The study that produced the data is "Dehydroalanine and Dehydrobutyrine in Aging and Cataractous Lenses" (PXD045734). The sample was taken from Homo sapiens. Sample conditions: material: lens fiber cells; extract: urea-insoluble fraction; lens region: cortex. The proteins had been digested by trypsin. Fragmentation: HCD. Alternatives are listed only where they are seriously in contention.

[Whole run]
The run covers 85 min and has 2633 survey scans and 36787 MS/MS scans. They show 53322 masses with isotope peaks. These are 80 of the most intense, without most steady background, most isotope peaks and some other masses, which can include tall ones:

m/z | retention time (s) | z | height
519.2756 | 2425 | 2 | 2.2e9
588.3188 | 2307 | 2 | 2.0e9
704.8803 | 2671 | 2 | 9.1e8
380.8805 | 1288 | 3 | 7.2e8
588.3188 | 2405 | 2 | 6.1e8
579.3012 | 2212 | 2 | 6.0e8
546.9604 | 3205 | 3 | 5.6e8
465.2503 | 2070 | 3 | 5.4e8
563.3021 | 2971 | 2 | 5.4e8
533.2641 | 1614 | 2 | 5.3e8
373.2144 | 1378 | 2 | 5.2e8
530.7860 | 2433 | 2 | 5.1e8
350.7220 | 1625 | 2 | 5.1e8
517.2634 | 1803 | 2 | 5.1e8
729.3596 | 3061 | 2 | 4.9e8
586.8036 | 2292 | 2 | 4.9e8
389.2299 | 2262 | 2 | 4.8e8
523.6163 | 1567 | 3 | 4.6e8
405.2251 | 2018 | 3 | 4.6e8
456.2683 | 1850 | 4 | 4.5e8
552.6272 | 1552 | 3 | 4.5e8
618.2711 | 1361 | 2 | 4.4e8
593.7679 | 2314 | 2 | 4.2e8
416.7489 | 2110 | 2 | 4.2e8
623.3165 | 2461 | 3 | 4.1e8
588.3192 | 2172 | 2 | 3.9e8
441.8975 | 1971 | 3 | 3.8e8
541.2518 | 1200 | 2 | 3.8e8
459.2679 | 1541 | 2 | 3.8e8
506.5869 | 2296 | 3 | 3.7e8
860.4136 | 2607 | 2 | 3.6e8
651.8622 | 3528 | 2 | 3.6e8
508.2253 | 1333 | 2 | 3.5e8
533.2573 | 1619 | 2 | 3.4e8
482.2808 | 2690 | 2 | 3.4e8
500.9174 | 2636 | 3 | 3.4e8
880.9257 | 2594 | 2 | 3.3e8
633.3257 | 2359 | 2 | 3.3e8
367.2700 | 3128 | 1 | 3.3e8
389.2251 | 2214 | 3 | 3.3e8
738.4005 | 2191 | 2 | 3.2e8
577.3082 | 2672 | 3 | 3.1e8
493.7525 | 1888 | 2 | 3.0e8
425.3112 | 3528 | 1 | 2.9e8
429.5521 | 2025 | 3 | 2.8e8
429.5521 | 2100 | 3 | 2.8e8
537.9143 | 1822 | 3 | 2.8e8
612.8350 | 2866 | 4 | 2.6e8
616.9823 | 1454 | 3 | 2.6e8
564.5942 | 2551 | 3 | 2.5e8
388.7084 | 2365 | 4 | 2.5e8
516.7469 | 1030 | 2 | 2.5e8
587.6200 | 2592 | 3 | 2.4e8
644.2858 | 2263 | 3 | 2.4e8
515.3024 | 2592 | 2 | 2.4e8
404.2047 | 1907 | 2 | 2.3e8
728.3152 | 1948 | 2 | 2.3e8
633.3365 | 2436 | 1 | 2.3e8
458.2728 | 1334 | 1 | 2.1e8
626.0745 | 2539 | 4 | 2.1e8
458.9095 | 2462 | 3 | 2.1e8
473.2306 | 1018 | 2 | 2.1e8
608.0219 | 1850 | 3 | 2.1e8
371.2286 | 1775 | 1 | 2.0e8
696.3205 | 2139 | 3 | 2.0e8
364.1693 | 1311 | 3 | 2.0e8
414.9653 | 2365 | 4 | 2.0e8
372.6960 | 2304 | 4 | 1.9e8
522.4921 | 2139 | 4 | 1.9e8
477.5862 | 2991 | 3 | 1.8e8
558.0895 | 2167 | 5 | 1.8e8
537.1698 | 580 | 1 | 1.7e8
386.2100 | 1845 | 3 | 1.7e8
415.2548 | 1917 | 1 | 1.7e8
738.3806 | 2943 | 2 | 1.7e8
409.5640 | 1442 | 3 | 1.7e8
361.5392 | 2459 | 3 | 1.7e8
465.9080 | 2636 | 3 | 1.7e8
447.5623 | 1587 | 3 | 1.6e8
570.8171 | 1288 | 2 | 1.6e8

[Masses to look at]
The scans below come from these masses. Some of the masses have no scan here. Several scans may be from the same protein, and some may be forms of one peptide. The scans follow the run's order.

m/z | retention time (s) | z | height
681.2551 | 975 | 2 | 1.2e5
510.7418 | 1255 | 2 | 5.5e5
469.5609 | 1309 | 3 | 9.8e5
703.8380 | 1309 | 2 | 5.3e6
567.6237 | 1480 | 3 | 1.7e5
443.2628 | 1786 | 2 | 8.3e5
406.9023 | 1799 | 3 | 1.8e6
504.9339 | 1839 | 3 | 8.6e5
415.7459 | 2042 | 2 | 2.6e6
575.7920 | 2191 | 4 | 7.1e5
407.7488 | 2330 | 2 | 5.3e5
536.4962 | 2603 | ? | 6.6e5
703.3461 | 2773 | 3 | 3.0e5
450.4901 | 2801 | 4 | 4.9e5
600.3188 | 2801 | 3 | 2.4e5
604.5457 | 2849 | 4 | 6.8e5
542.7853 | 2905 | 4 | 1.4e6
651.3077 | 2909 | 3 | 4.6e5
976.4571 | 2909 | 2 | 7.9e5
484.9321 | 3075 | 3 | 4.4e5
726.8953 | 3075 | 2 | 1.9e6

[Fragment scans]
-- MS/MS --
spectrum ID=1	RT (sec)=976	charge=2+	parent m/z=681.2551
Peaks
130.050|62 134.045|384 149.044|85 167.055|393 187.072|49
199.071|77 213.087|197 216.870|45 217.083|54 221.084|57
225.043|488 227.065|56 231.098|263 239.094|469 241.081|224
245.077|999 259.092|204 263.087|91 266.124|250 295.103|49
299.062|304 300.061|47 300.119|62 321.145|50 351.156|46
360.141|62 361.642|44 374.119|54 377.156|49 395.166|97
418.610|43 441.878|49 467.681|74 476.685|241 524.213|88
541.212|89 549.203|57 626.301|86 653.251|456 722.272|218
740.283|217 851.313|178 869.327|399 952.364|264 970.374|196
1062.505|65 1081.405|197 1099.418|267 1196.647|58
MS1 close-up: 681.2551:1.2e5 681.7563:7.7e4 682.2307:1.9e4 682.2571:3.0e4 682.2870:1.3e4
Call: HQEEESETEED (prob. 99%)
Annotation: 134.05 [y1] | 199.07 [ES-H2O internal] | 213.09 [ET-H2O internal] | 217.08 [ES internal] | 231.10 [ET internal] | 241.08 [EE-H2O internal] | 245.08 [y2-H2O] | 259.09 [EE internal] | 263.09 [y2] | 266.12 [b2] | 360.14 [ETE internal] | 361.64 [b6-H2O(2+)] | 374.12 [y3-H2O] | 377.16 [b3-H2O] | 395.17 [b3] | 476.69 [b8-H2O(2+)] | 524.21 [b4] | 541.21 [b9-H2O(2+)] | 653.25 [b5] | 722.27 [b6-H2O] | 740.28 [b6] | 851.31 [b7-H2O] | 869.33 [b7] | 952.36 [b8-H2O] | 970.37 [b8] | 1081.41 [b9-H2O] | 1099.42 [b9]

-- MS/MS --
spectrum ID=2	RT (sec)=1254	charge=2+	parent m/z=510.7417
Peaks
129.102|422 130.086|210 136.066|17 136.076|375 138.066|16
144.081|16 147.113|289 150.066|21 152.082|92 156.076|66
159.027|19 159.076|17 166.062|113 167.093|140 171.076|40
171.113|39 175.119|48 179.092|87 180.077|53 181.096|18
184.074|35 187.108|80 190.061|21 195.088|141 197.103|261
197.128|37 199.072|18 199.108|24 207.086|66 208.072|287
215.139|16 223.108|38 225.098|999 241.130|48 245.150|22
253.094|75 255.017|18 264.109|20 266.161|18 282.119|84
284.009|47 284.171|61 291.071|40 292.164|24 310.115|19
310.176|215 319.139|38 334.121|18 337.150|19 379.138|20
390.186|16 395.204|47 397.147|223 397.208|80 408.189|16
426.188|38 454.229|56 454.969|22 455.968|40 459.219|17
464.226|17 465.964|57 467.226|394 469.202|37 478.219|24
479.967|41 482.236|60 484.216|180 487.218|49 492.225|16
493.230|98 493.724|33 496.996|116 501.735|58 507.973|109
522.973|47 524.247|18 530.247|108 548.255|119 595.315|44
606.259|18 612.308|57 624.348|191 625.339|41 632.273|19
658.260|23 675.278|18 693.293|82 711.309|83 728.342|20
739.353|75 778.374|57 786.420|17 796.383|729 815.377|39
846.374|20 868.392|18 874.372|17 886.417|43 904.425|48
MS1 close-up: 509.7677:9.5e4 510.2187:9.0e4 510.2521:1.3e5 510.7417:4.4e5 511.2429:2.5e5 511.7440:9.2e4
Call: SHGDLGGSYK (prob. 99%)
Annotation: 129.10 [y1-H2O] | 130.09 [y1-NH3] | 136.08 [imm(Y)] | 147.11 [y1] | 167.09 [HG-CO internal] | 171.11 [LG internal] | 195.09 [HG internal] | 197.10 [a2] | 207.09 [b2-H2O] | 225.10 [b2] | 264.11 [b3-H2O] | 282.12 [b3] | 292.16 [y2-H2O] | 310.12 [HGD internal] | 310.18 [y2] | 379.14 [b4-H2O] | 390.19 [y8-NH3(2+)] | 397.15 [b4] | 397.21 [y3] | 454.23 [y4] | 467.23 [y9(2+)] | 492.23 [b5-H2O] | 501.74 [prec-H2O(2+)] | 606.26 [b7-H2O] | 693.29 [b8-H2O] | 711.31 [b8] | 778.37 [y8-H2O] | 796.38 [y8] | 846.37 [a9] | 874.37 [b9]

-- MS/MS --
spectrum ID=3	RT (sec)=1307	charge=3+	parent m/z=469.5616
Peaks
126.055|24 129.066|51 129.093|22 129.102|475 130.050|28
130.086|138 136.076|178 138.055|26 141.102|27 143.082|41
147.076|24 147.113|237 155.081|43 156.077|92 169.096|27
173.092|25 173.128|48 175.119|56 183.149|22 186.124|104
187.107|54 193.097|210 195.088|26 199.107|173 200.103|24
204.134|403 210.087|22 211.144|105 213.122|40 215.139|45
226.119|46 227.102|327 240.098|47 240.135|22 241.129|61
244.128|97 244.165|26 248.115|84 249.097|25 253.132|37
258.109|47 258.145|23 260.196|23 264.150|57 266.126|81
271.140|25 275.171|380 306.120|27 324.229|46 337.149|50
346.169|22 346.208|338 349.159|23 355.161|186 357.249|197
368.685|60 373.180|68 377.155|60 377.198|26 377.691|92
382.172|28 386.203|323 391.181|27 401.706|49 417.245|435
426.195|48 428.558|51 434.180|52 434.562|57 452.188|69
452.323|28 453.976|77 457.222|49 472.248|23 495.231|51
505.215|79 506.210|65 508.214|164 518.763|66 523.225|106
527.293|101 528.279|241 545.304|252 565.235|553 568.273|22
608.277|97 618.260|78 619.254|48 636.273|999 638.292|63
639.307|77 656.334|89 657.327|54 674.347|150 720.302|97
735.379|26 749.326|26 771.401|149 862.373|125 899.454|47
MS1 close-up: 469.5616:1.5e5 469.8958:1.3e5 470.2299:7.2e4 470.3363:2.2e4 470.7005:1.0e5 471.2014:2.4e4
Call: (ac)-AEQHGAPEQAAAGK (prob. 99%)
Annotation: 129.07 [GA internal] | 129.10 [y1-H2O] | 130.09 [y1-NH3] | 141.10 [AP-CO internal] | 143.08 [AA internal] | 147.11 [y1] | 169.10 [AP internal] | 186.12 [y2-H2O] | 187.11 [y2-NH3] | 195.09 [HG internal] | 199.11 [PE-CO internal] | 200.10 [QA internal] | 204.13 [y2] | 226.12 [GAP internal] | 227.10 [PE internal] | 240.10 [EQ-H2O internal] | 258.11 [EQ internal] | 258.15 [y3-NH3] | 266.13 [QH internal] | 271.14 [QAA internal] | 275.17 [y3] | 337.15 [PEQ-H2O internal] | 346.21 [y4] | 355.16 [PEQ internal] | 377.20 [y8-H2O(2+)] | 377.69 [y8-NH3(2+)] | 386.20 [y8(2+)] | 417.25 [y5] | 426.20 [APEQ internal] | 452.19 [EQHG internal] | 508.21 [b4] | 518.76 [y11(2+)] | 528.28 [y6-NH3] | 545.30 [y6] | 565.24 [b5] | 568.27 [PEQAAA internal] | 608.28 [a6] | 618.26 [b6-H2O] | 636.27 [b6] | 656.33 [y7-H2O] | 674.35 [y7] | 771.40 [y8] | 862.37 [b8] | 899.45 [y10]

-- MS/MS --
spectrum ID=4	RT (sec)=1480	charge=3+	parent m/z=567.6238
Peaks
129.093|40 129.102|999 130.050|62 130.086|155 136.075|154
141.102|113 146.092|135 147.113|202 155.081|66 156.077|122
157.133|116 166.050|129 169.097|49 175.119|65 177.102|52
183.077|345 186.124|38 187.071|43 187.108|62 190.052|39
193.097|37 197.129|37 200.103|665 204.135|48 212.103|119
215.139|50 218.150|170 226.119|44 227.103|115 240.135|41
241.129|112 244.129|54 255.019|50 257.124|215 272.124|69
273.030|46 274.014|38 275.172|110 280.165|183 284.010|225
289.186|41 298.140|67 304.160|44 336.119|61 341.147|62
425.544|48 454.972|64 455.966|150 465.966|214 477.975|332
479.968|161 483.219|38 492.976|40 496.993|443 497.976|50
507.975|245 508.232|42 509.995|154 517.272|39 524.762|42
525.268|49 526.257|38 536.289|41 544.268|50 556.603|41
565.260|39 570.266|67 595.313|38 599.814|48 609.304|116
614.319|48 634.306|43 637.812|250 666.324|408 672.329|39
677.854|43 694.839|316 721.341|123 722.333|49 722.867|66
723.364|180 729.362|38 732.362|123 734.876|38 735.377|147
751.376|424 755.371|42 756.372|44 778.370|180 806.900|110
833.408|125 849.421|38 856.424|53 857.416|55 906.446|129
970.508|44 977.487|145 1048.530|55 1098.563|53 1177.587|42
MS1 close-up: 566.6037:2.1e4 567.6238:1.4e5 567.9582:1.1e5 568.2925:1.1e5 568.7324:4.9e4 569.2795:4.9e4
Call: AQLGGPEAAK(cam)SDETAAK (prob. 70%); alternatively something unlisted (prob. 30%)
Annotation: 129.10 [y1-H2O] | 130.09 [y1-NH3] | 147.11 [y1] | 183.08 [b2-NH3] | 187.11 [y4-NH3(2+)] | 200.10 [b2] | 212.10 [GGP internal] | 218.15 [y2] | 226.12 [TAA-H2O internal] | 244.13 [TAA internal] | 272.12 [EAA internal] | 289.19 [y3] | 298.14 [PEA internal] | 341.15 [GGPE internal] | 524.76 [y10(2+)] | 525.27 [b11-H2O(2+)] | 634.31 [y6] | 637.81 [y12(2+)] | 666.32 [y13(2+)] | 694.84 [y14(2+)] | 721.34 [y7] | 751.38 [y15(2+)] | 778.37 [b9-NH3] | 806.90 [y16-NH3(2+)] | 906.45 [y8] | 977.49 [y9] | 1048.53 [y10] | 1177.59 [y11]

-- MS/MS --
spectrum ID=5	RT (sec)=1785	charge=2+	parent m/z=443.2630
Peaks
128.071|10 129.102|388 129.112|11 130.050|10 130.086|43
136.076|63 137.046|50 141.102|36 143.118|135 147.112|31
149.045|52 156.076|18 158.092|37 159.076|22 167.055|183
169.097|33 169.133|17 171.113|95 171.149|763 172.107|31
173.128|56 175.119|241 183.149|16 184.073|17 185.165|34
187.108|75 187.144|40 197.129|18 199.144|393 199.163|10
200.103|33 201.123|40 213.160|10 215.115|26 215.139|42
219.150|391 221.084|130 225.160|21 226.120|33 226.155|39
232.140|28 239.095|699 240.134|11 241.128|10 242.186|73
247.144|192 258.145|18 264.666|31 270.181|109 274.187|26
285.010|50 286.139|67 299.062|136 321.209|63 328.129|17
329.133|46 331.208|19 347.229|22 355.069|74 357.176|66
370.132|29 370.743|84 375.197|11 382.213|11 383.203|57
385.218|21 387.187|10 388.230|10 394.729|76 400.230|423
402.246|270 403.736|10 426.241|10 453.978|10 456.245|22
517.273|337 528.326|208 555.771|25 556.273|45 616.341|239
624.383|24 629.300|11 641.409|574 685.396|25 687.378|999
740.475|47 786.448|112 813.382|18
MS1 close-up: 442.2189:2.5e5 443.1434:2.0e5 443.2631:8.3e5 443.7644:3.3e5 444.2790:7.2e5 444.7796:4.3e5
Call: VVAVDAVGR (prob. 99%)
Annotation: 158.09 [y1-NH3] | 171.15 [a2] | 175.12 [y1] | 199.14 [b2] | 215.12 [y2-NH3] | 232.14 [y2] | 242.19 [a3] | 270.18 [b3] | 286.14 [AVD internal] | 331.21 [y3] | 357.18 [AVDA internal] | 385.22 [y4-NH3] | 402.25 [y4] | 517.27 [y5] | 616.34 [y6] | 687.38 [y7] | 786.45 [y8]

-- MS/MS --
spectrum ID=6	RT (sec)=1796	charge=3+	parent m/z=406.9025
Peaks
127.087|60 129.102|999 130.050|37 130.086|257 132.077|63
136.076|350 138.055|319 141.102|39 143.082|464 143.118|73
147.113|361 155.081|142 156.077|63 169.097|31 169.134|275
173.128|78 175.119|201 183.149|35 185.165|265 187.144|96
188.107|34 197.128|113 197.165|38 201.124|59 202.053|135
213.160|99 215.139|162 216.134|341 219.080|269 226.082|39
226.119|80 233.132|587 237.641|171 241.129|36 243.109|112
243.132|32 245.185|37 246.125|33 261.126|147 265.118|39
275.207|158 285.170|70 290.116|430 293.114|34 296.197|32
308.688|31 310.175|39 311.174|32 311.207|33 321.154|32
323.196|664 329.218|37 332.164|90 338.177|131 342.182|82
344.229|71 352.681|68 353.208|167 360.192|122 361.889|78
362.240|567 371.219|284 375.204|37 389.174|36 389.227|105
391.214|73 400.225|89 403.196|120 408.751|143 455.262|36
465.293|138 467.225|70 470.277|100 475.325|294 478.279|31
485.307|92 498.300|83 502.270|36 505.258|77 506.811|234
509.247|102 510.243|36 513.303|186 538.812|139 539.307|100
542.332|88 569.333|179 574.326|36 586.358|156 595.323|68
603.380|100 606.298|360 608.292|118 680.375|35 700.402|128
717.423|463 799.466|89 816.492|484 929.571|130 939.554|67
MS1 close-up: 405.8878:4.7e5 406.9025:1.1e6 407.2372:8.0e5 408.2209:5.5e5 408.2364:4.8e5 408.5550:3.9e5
Call: AAM(ox)IVNQLSKK (prob. 99%)
Annotation: 129.10 [y1-H2O] | 130.09 [y1-NH3] | 143.08 [b2] | 147.11 [y1] | 226.12 [b3-CH4SO] | 275.21 [y2] | 290.12 [b3] | 311.21 [LSK-H2O internal] | 329.22 [LSK internal] | 332.16 [AM(ox)I internal] | 344.23 [y3-H2O] | 360.19 [M(ox)IV internal] | 362.24 [y3] | 375.20 [a4] | 403.20 [b4] | 408.75 [y7(2+)] | 455.26 [IVNQ internal] | 465.29 [y8(2+)] | 475.33 [y4] | 502.27 [b5] | 506.81 [y9-CH4SO(2+)] | 538.81 [y9(2+)] | 542.33 [y10-CH4SO(2+)] | 574.33 [y10(2+)] | 586.36 [y5-NH3] | 603.38 [y5] | 680.38 [b7-CH4SO] | 700.40 [y6-NH3] | 717.42 [y6] | 799.47 [y7-NH3] | 816.49 [y7] | 929.57 [y8]

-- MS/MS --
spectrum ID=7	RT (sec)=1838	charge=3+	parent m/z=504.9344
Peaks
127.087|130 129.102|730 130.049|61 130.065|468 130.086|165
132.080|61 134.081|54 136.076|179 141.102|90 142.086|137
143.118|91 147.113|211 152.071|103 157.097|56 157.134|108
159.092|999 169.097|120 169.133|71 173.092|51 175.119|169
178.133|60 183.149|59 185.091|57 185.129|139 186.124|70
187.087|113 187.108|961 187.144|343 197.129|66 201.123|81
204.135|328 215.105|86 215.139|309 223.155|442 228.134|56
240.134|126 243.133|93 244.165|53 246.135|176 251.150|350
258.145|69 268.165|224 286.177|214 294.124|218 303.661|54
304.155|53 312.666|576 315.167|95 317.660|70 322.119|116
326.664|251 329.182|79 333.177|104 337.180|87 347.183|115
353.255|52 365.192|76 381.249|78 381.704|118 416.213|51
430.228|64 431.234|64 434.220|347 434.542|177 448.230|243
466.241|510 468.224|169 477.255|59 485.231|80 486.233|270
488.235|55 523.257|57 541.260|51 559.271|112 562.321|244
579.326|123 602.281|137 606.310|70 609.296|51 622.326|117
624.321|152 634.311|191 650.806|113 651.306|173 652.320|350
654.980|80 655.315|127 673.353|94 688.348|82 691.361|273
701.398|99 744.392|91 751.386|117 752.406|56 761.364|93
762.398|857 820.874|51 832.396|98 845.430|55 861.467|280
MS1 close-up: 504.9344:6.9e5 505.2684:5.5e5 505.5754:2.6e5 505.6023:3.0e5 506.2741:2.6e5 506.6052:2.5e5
Call: HINTWVAEKTEGK (prob. 99%)
Annotation: 129.10 [y1-H2O] | 130.09 [y1-NH3] | 147.11 [y1] | 159.09 [imm(W)] | 186.12 [y2-H2O] | 187.11 [y2-NH3] | 204.14 [y2] | 223.16 [a2] | 228.13 [IN internal] | 240.13 [EK-H2O internal] | 251.15 [b2] | 258.15 [EK internal] | 315.17 [y3-H2O] | 317.66 [b5-H2O(2+)] | 326.66 [b5(2+)] | 329.18 [INT internal] | 333.18 [y3] | 337.18 [y6-H2O(2+)] | 347.18 [b3-H2O] | 365.19 [b3] | 381.70 [y7(2+)] | 416.21 [y4-H2O] | 430.23 [AEKT internal] | 431.23 [y8(2+)] | 434.22 [y4] | 448.23 [b4-H2O] | 466.24 [b4] | 486.23 [WVAE internal] | 488.24 [EKTE internal] | 562.32 [y5] | 624.32 [a5] | 634.31 [b5-H2O] | 652.32 [b5] | 673.35 [y6-H2O] | 691.36 [y6] | 744.39 [y7-H2O] | 751.39 [b6] | 762.40 [y7] | 861.47 [y8]

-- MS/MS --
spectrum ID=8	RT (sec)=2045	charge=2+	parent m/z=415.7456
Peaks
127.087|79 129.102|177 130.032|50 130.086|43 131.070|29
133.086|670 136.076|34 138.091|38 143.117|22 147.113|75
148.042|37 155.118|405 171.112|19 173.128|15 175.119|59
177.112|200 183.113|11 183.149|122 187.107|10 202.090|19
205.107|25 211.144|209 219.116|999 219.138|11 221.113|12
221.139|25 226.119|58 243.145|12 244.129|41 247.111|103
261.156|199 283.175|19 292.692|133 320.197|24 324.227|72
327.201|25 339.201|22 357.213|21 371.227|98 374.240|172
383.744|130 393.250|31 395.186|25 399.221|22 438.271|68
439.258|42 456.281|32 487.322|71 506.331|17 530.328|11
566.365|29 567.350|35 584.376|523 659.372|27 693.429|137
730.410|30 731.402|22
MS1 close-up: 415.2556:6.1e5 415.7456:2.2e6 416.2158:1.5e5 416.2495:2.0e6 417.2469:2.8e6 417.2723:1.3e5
Call: M(ox)VPLLNK (prob. 99%)
Annotation: 129.10 [y1-H2O] | 130.09 [y1-NH3] | 147.11 [y1] | 183.11 [b2-CH4SO] | 183.15 [PL-CO internal] | 211.14 [PL internal] | 219.12 [a2] | 243.15 [y2-H2O] | 244.13 [y2-NH3] | 247.11 [b2] | 261.16 [y2] | 292.69 [y5(2+)] | 324.23 [PLL internal] | 357.21 [y3-NH3] | 374.24 [y3] | 383.74 [prec-CH4SO(2+)] | 393.25 [b4-CH4SO] | 438.27 [PLLN internal] | 487.32 [y4] | 506.33 [b5-CH4SO] | 567.35 [y5-NH3] | 584.38 [y5]

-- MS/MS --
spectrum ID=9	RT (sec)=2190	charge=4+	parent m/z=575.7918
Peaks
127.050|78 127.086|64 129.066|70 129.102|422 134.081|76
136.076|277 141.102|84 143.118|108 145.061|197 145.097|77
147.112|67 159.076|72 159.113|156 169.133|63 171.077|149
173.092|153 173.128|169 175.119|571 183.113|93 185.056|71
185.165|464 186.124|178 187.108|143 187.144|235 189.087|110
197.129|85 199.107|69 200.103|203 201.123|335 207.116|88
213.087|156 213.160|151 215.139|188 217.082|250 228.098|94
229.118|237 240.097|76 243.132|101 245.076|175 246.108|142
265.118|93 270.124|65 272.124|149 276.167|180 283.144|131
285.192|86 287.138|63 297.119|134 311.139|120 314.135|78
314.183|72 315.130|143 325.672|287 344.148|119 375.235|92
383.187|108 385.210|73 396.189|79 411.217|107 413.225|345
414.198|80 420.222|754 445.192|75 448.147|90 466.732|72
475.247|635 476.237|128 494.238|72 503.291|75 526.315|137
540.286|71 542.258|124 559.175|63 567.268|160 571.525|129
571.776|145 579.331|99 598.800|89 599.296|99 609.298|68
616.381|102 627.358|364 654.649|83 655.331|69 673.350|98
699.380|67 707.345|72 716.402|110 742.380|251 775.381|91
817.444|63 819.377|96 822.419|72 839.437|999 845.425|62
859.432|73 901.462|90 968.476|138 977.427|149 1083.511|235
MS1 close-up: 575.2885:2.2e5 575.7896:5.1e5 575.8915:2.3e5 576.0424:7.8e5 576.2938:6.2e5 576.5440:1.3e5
Call: SGTSVGKVTATDLDEPDTLHTR (prob. 99%)
Annotation: 127.05 [b2-H2O] | 145.06 [b2] | 175.12 [y1] | 207.12 [y3(2+)] | 228.10 [b3-H2O] | 246.11 [b3] | 276.17 [y2] | 285.19 [VGK internal] | 314.14 [PDT internal] | 314.18 [y5(2+)] | 315.13 [b4-H2O] | 344.15 [DLD internal] | 411.22 [y7-H2O(2+)] | 413.23 [y3] | 414.20 [b5-H2O] | 420.22 [y7(2+)] | 445.19 [TDLD internal] | 526.32 [y4] | 542.26 [y9(2+)] | 598.80 [y10(2+)] | 599.30 [y10(2+) M+1] | 627.36 [y5] | 742.38 [y6] | 817.44 [b9] | 822.42 [y7-NH3] | 839.44 [y7] | 968.48 [y8] | 1083.51 [y9]

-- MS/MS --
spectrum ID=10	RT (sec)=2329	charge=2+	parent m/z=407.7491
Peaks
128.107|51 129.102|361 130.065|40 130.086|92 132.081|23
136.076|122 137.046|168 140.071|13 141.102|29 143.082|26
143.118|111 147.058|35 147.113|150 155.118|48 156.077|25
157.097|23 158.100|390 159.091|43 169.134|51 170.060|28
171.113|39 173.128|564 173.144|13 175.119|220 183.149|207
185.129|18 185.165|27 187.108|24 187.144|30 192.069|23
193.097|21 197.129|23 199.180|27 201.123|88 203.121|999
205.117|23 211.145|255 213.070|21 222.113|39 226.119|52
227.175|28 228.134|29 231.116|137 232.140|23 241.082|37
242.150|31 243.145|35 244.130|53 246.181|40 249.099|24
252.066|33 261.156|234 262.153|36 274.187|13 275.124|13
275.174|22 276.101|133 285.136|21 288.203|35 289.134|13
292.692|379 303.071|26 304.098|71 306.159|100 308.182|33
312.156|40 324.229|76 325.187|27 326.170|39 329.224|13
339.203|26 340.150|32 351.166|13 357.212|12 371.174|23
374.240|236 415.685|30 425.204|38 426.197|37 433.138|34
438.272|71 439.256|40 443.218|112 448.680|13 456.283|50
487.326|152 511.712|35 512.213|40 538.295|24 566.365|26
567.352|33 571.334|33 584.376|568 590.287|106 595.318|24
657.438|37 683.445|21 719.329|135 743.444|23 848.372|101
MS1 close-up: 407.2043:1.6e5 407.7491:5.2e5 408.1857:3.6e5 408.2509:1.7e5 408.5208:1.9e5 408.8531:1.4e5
Compared with scan 8, this peptide measures about 15.99 Da lighter. The peaks in common include that scan's y1, y2, y3, y4, y5 and y5(2+). Moved by the same mass: that scan's b2 to 231.12.
Call: MVPLLNK (prob. 99%)
Annotation: 129.10 [y1-H2O] | 130.09 [y1-NH3] | 147.11 [y1] | 203.12 [a2] | 231.12 [b2] | 243.15 [y2-H2O] | 244.13 [y2-NH3] | 261.16 [y2] | 292.69 [y5(2+)] | 324.23 [PLL internal] | 357.21 [y3-NH3] | 374.24 [y3] | 438.27 [PLLN internal] | 487.33 [y4] | 567.35 [y5-NH3] | 584.38 [y5] | 683.45 [y6]

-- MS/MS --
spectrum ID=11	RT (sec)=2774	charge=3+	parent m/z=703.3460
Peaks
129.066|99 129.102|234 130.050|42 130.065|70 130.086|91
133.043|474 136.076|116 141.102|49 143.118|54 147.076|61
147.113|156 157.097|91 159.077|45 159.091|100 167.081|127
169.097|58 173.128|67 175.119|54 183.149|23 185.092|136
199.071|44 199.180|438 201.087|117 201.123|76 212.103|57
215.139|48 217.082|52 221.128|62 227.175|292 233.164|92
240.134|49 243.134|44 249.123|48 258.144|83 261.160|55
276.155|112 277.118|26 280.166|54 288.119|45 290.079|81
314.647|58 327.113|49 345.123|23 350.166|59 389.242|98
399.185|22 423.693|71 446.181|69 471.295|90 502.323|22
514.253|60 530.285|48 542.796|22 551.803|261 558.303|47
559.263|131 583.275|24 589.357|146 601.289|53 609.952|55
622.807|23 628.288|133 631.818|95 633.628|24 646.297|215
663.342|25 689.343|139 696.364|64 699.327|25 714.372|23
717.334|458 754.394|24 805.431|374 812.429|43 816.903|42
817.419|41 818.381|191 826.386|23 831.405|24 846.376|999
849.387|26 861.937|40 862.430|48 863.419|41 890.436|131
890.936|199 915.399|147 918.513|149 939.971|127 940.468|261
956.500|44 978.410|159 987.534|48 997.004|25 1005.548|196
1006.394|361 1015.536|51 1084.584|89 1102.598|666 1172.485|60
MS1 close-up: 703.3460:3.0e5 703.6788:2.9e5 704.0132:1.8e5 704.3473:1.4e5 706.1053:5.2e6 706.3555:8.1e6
Call: RC(cam)ELSAEC(cam)PSLTDSLLEK (prob. 99%)
Annotation: 129.10 [y1-H2O] | 130.09 [y1-NH3] | 133.04 [imm(C(cam))] | 147.11 [y1] | 157.10 [PS-CO internal] | 159.08 [SA internal] | 167.08 [PS-H2O internal] | 173.13 [LS-CO internal] | 185.09 [PS internal] | 199.07 [TD-H2O internal] | 199.18 [LL-CO internal] | 201.09 [AE internal] | 201.12 [LS internal] | 215.14 [LT internal] | 217.08 [TD internal] | 227.18 [LL internal] | 243.13 [EL internal] | 258.14 [y2-H2O] | 276.16 [y2] | 288.12 [SAE internal] | 290.08 [C(cam)E internal] | 314.65 [b5-H2O(2+)] | 327.11 [C(cam)PS-H2O internal] | 345.12 [C(cam)PS internal] | 350.17 [b6-H2O(2+)] | 389.24 [y3] | 423.69 [b7(2+)] | 446.18 [b3] | 502.32 [y4] | 514.25 [PSLTD internal] | 542.80 [y10-H2O(2+)] | 551.80 [y10(2+)] | 559.26 [b4] | 589.36 [y5] | 622.81 [y11-H2O(2+)] | 628.29 [b5-H2O] | 631.82 [y11(2+)] | 646.30 [b5] | 689.34 [a6] | 699.33 [b6-H2O] | 717.33 [b6] | 805.43 [y7] | 818.38 [a7] | 846.38 [b7] | 918.51 [y8] | 987.53 [y9-H2O] | 1005.55 [y9] | 1084.58 [y10-H2O] | 1102.60 [y10] | 1172.49 [b10-H2O]

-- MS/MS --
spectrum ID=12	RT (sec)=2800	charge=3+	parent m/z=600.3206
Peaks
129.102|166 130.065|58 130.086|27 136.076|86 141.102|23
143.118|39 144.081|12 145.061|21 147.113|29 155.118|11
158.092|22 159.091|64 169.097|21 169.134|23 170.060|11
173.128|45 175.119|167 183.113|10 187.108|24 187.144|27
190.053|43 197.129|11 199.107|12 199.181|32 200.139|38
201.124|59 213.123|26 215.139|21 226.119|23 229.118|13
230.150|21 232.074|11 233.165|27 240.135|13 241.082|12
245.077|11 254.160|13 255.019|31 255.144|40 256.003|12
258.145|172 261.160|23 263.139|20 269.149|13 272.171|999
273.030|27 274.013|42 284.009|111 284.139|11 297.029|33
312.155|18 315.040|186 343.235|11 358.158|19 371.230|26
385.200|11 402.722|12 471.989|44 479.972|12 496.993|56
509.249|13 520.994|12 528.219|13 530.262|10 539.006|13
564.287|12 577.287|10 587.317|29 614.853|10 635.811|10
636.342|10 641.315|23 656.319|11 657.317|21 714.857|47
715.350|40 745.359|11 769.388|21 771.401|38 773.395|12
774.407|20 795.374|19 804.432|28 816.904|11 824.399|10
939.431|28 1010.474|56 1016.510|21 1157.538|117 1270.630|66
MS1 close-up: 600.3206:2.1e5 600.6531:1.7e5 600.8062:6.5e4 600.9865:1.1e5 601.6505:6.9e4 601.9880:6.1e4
Call: SGIIFAGHDKWSLDPR (prob. 90%)
Annotation: 145.06 [b2] | 158.09 [y1-NH3] | 159.09 [imm(W)] | 173.13 [SL-CO internal] | 175.12 [y1] | 183.11 [SL-H2O internal] | 201.12 [SL internal] | 229.12 [LD internal] | 230.15 [a3] | 233.17 [IF-CO internal] | 240.14 [b3-H2O] | 254.16 [y2-H2O] | 255.14 [y2-NH3] | 258.15 [b3] | 261.16 [IF internal] | 272.17 [y2] | 343.24 [a4] | 371.23 [b4] | 577.29 [y9(2+)] | 587.32 [y5] | 641.32 [y11(2+)] | 714.86 [y12(2+)] | 771.40 [y13(2+)] | 773.40 [y6] | 1016.51 [y8]

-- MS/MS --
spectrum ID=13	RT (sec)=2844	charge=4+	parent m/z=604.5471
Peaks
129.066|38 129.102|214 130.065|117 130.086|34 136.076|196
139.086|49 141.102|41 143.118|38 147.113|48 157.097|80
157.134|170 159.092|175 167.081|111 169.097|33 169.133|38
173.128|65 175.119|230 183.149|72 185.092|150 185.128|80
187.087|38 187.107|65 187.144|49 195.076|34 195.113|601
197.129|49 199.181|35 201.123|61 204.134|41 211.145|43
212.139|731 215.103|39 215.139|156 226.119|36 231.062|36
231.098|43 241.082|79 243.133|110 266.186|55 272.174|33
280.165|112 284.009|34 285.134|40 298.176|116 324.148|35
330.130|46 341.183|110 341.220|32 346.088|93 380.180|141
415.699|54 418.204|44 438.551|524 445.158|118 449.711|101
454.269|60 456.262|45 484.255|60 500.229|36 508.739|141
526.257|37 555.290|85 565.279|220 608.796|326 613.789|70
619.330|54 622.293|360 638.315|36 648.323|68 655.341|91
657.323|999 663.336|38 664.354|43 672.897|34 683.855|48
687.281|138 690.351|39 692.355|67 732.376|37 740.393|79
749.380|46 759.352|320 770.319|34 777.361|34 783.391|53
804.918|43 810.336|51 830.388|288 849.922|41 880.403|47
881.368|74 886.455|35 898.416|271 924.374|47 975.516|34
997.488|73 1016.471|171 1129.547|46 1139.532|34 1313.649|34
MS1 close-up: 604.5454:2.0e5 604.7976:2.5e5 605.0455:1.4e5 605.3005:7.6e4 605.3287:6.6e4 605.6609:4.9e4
Call: KMEIVDD(cam)DVPSLWAHGFQDR (prob. 15%); alternatively KMEIVDDD(cam)VPSLWAHGFQDR (prob. 15%); alternatively KMEIVD(cam)DDVPSLWAHGFQDR (prob. 15%); alternatively (cam)-KMEIVDDDVPSLWAHGFQDR (prob. 15%); alternatively something unlisted (prob. 40%)
Localization is not certain.
Annotation for the leading candidate: 159.09 [imm(W)] | 175.12 [y1] | 280.17 [PSL-H2O internal] | 298.18 [PSL internal] | 380.18 [y6(2+)] | 415.70 [y7(2+)] | 418.20 [y3] | 438.55 [y11(3+)] | 484.26 [b4-H2O] | 500.23 [y8-NH3(2+)] | 508.74 [y8(2+)] | 555.29 [PSLWA internal] | 608.80 [y10(2+)] | 622.29 [y5] | 648.32 [y11-H2O(2+)] | 657.32 [y11(2+)] | 692.36 [PSLWAH internal] | 759.35 [y6] | 830.39 [y7] | 1016.47 [y8] | 1129.55 [y9] | 1313.65 [y11]

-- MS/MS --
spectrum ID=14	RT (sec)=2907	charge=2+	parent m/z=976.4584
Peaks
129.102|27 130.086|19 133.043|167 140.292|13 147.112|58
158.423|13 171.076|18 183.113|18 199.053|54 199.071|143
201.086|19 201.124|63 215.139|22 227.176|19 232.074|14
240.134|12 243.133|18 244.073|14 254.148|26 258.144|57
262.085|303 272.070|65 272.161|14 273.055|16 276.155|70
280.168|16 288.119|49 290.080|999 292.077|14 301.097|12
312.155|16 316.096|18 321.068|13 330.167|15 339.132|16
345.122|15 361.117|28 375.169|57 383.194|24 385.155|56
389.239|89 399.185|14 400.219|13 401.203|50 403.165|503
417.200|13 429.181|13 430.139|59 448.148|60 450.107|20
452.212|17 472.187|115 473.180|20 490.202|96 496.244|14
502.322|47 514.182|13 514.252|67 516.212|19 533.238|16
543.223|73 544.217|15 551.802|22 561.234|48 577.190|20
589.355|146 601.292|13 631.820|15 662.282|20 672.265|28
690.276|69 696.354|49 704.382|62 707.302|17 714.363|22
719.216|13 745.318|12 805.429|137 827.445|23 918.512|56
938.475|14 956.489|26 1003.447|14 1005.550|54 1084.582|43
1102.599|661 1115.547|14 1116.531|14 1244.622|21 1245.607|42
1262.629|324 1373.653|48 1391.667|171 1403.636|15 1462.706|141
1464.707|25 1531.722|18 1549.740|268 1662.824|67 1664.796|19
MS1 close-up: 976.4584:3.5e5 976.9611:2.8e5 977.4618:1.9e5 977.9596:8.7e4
Relative to scan 11, the neutral mass is about 156.11 Da lighter. The peaks in common include scan 11's y4, y5, y7, y8, y9, y10, y10(2+) and y11(2+). Shifted by that mass: scan 11's b7 to 690.28 (b6 here).
Call: C(cam)ELSAEC(cam)PSLTDSLLEK (prob. 99%)
Annotation: 129.10 [y1-H2O] | 130.09 [y1-NH3] | 133.04 [a1] | 147.11 [y1] | 183.11 [LS-H2O internal] | 201.09 [AE internal] | 201.12 [LS internal] | 215.14 [LT internal] | 227.18 [LL internal] | 243.13 [EL internal] | 254.15 [LSA-H2O internal] | 258.14 [y2-H2O] | 262.09 [a2] | 272.07 [b2-H2O] | 272.16 [LSA internal] | 276.16 [y2] | 288.12 [SAE internal] | 290.08 [b2] | 312.16 [ELS-H2O internal] | 330.17 [ELS internal] | 345.12 [C(cam)PS internal] | 361.12 [AEC(cam) internal] | 375.17 [a3] | 385.16 [b3-H2O] | 389.24 [y3] | 401.20 [ELSA internal] | 403.17 [b3] | 417.20 [SLTD internal] | 448.15 [SAEC(cam) internal] | 472.19 [b4-H2O] | 502.32 [y4] | 514.25 [PSLTD internal] | 533.24 [a5] | 543.22 [b5-H2O] | 551.80 [y10(2+)] | 561.23 [b5] | 589.36 [y5] | 631.82 [y11(2+)] | 662.28 [a6] | 672.27 [b6-H2O] | 690.28 [b6] | 704.38 [y6] | 805.43 [y7] | 918.51 [y8] | 1005.55 [y9] | 1084.58 [y10-H2O] | 1102.60 [y10] | 1244.62 [y11-H2O] | 1245.61 [y11-NH3] | 1262.63 [y11] | 1373.65 [y12-H2O] | 1391.67 [y12] | 1462.71 [y13] | 1531.72 [y14-H2O] | 1549.74 [y14] | 1662.82 [y15]

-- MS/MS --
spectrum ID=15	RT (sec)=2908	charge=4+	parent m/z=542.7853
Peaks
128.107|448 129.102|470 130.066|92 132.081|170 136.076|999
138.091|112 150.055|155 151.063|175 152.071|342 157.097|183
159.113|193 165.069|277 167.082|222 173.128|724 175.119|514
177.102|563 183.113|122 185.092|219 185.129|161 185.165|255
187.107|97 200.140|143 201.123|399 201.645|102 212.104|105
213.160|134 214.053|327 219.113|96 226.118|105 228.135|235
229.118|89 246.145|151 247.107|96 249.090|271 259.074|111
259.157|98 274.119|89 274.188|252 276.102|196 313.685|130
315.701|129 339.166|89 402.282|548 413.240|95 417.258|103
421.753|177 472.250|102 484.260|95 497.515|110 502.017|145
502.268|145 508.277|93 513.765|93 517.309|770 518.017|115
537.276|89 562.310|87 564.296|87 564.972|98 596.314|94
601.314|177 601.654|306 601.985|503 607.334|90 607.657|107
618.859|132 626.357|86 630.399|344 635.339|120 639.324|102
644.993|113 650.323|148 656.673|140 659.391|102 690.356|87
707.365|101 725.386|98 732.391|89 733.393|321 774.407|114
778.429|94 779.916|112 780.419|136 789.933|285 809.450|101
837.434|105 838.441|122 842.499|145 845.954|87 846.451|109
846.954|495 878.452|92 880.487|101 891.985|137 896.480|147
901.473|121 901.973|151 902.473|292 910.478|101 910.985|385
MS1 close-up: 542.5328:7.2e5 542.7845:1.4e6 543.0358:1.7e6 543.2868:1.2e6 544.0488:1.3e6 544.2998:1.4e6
Call: ETMQNLNDRLASYLDKVR selected as M+2 (prob. 85%); alternatively something unlisted (prob. 15%)
Annotation: 136.08 [imm(Y)] | 175.12 [y1] | 201.65 [y3(2+)] | 259.16 [y4(2+)] | 274.19 [y2] | 315.70 [y5(2+)] | 402.28 [y3] | 517.31 [y4] | 630.40 [y5] | 880.49 [y7]

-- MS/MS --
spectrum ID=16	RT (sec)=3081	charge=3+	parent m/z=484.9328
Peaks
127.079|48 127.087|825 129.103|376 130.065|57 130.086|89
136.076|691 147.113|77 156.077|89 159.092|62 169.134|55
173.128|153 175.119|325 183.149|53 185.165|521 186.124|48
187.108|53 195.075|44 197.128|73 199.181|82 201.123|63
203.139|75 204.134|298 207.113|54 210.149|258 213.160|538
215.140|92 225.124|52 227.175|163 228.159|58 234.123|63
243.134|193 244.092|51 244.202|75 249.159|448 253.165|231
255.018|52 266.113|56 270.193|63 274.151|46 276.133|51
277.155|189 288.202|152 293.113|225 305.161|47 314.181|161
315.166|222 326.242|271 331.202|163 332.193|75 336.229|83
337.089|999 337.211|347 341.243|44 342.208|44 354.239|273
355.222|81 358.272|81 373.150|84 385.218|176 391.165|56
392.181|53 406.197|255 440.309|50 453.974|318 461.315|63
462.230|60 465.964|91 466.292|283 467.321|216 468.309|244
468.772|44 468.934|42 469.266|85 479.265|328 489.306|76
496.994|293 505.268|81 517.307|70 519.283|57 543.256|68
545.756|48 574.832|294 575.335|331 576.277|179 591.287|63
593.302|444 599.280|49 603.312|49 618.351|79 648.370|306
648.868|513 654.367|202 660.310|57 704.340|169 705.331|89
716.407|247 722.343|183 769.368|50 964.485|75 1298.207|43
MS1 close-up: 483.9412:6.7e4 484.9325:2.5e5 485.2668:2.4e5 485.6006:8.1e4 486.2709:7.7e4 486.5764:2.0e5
Call: VILYELENFQGK (prob. 99%)
Annotation: 129.10 [y1-H2O] | 130.09 [y1-NH3] | 136.08 [imm(Y)] | 147.11 [y1] | 185.17 [a2] | 186.12 [y2-H2O] | 187.11 [y2-NH3] | 204.13 [y2] | 213.16 [b2] | 314.18 [y3-H2O] | 315.17 [y3-NH3] | 326.24 [b3] | 332.19 [y3] | 406.20 [LYE internal] | 461.32 [a4] | 462.23 [y4-NH3] | 479.27 [y4] | 489.31 [b4] | 519.28 [ILYE internal] | 576.28 [y5-NH3] | 593.30 [y5] | 618.35 [b5] | 704.34 [y6-H2O] | 722.34 [y6]

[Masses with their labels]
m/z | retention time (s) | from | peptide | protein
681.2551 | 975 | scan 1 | HQEEESETEED | FLG2, a contaminant
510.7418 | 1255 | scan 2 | SHGDLGGSYK | CRYBB3
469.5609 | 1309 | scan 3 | (ac)-AEQHGAPEQAAAGK | CRYBB3
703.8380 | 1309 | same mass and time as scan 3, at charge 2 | (ac)-AEQHGAPEQAAAGK | CRYBB3
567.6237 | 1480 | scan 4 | AQLGGPEAAK(cam)SDETAAK (uncertain) | HSPB1, if the peptide is right
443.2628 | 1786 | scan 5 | VVAVDAVGR | DSC1, a contaminant
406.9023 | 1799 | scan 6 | AAM(ox)IVNQLSKK | JUP
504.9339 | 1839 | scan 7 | HINTWVAEKTEGK | SERPINB6
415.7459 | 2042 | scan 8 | M(ox)VPLLNK | JUP
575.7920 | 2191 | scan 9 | SGTSVGKVTATDLDEPDTLHTR | DSC1, a contaminant
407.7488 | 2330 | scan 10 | MVPLLNK | JUP
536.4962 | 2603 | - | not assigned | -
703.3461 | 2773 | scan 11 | RC(cam)ELSAEC(cam)PSLTDSLLEK | CRYBB3
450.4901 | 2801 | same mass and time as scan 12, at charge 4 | SGIIFAGHDKWSLDPR | LSAMP
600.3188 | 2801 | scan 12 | SGIIFAGHDKWSLDPR | LSAMP
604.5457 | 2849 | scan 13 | KMEIVDD(cam)DVPSLWAHGFQDR (only a guess) | CRYBB3, if the peptide is right
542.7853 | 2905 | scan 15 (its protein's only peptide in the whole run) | ETMQNLNDRLASYLDKVR selected as M+2 | KRT12 (or a close relative), a contaminant (rests on one peptide)
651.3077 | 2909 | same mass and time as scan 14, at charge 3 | C(cam)ELSAEC(cam)PSLTDSLLEK | CRYBB3
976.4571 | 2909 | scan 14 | C(cam)ELSAEC(cam)PSLTDSLLEK | CRYBB3
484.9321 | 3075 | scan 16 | VILYELENFQGK | CRYBB3
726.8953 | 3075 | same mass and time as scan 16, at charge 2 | VILYELENFQGK | CRYBB3

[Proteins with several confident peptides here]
- Scans 2, 3, 11, 14 and 16: 5 peptides of Beta-crystallin B3 (CRYBB3, P26998). These scans cover residues 2-55 of its 211 residues. Scan 13 may belong here too.
- Scans 5 and 9: 2 peptides of Desmocollin-1 (DSC1, Q08554), a common contaminant. These scans cover residues 257-278 and 549-557 of its 894 residues.
- Scans 6, 8 and 10: 2 peptides of Junction plakoglobin (JUP, P14923). These scans cover residues 162-172 and 273-279 of its 745 residues.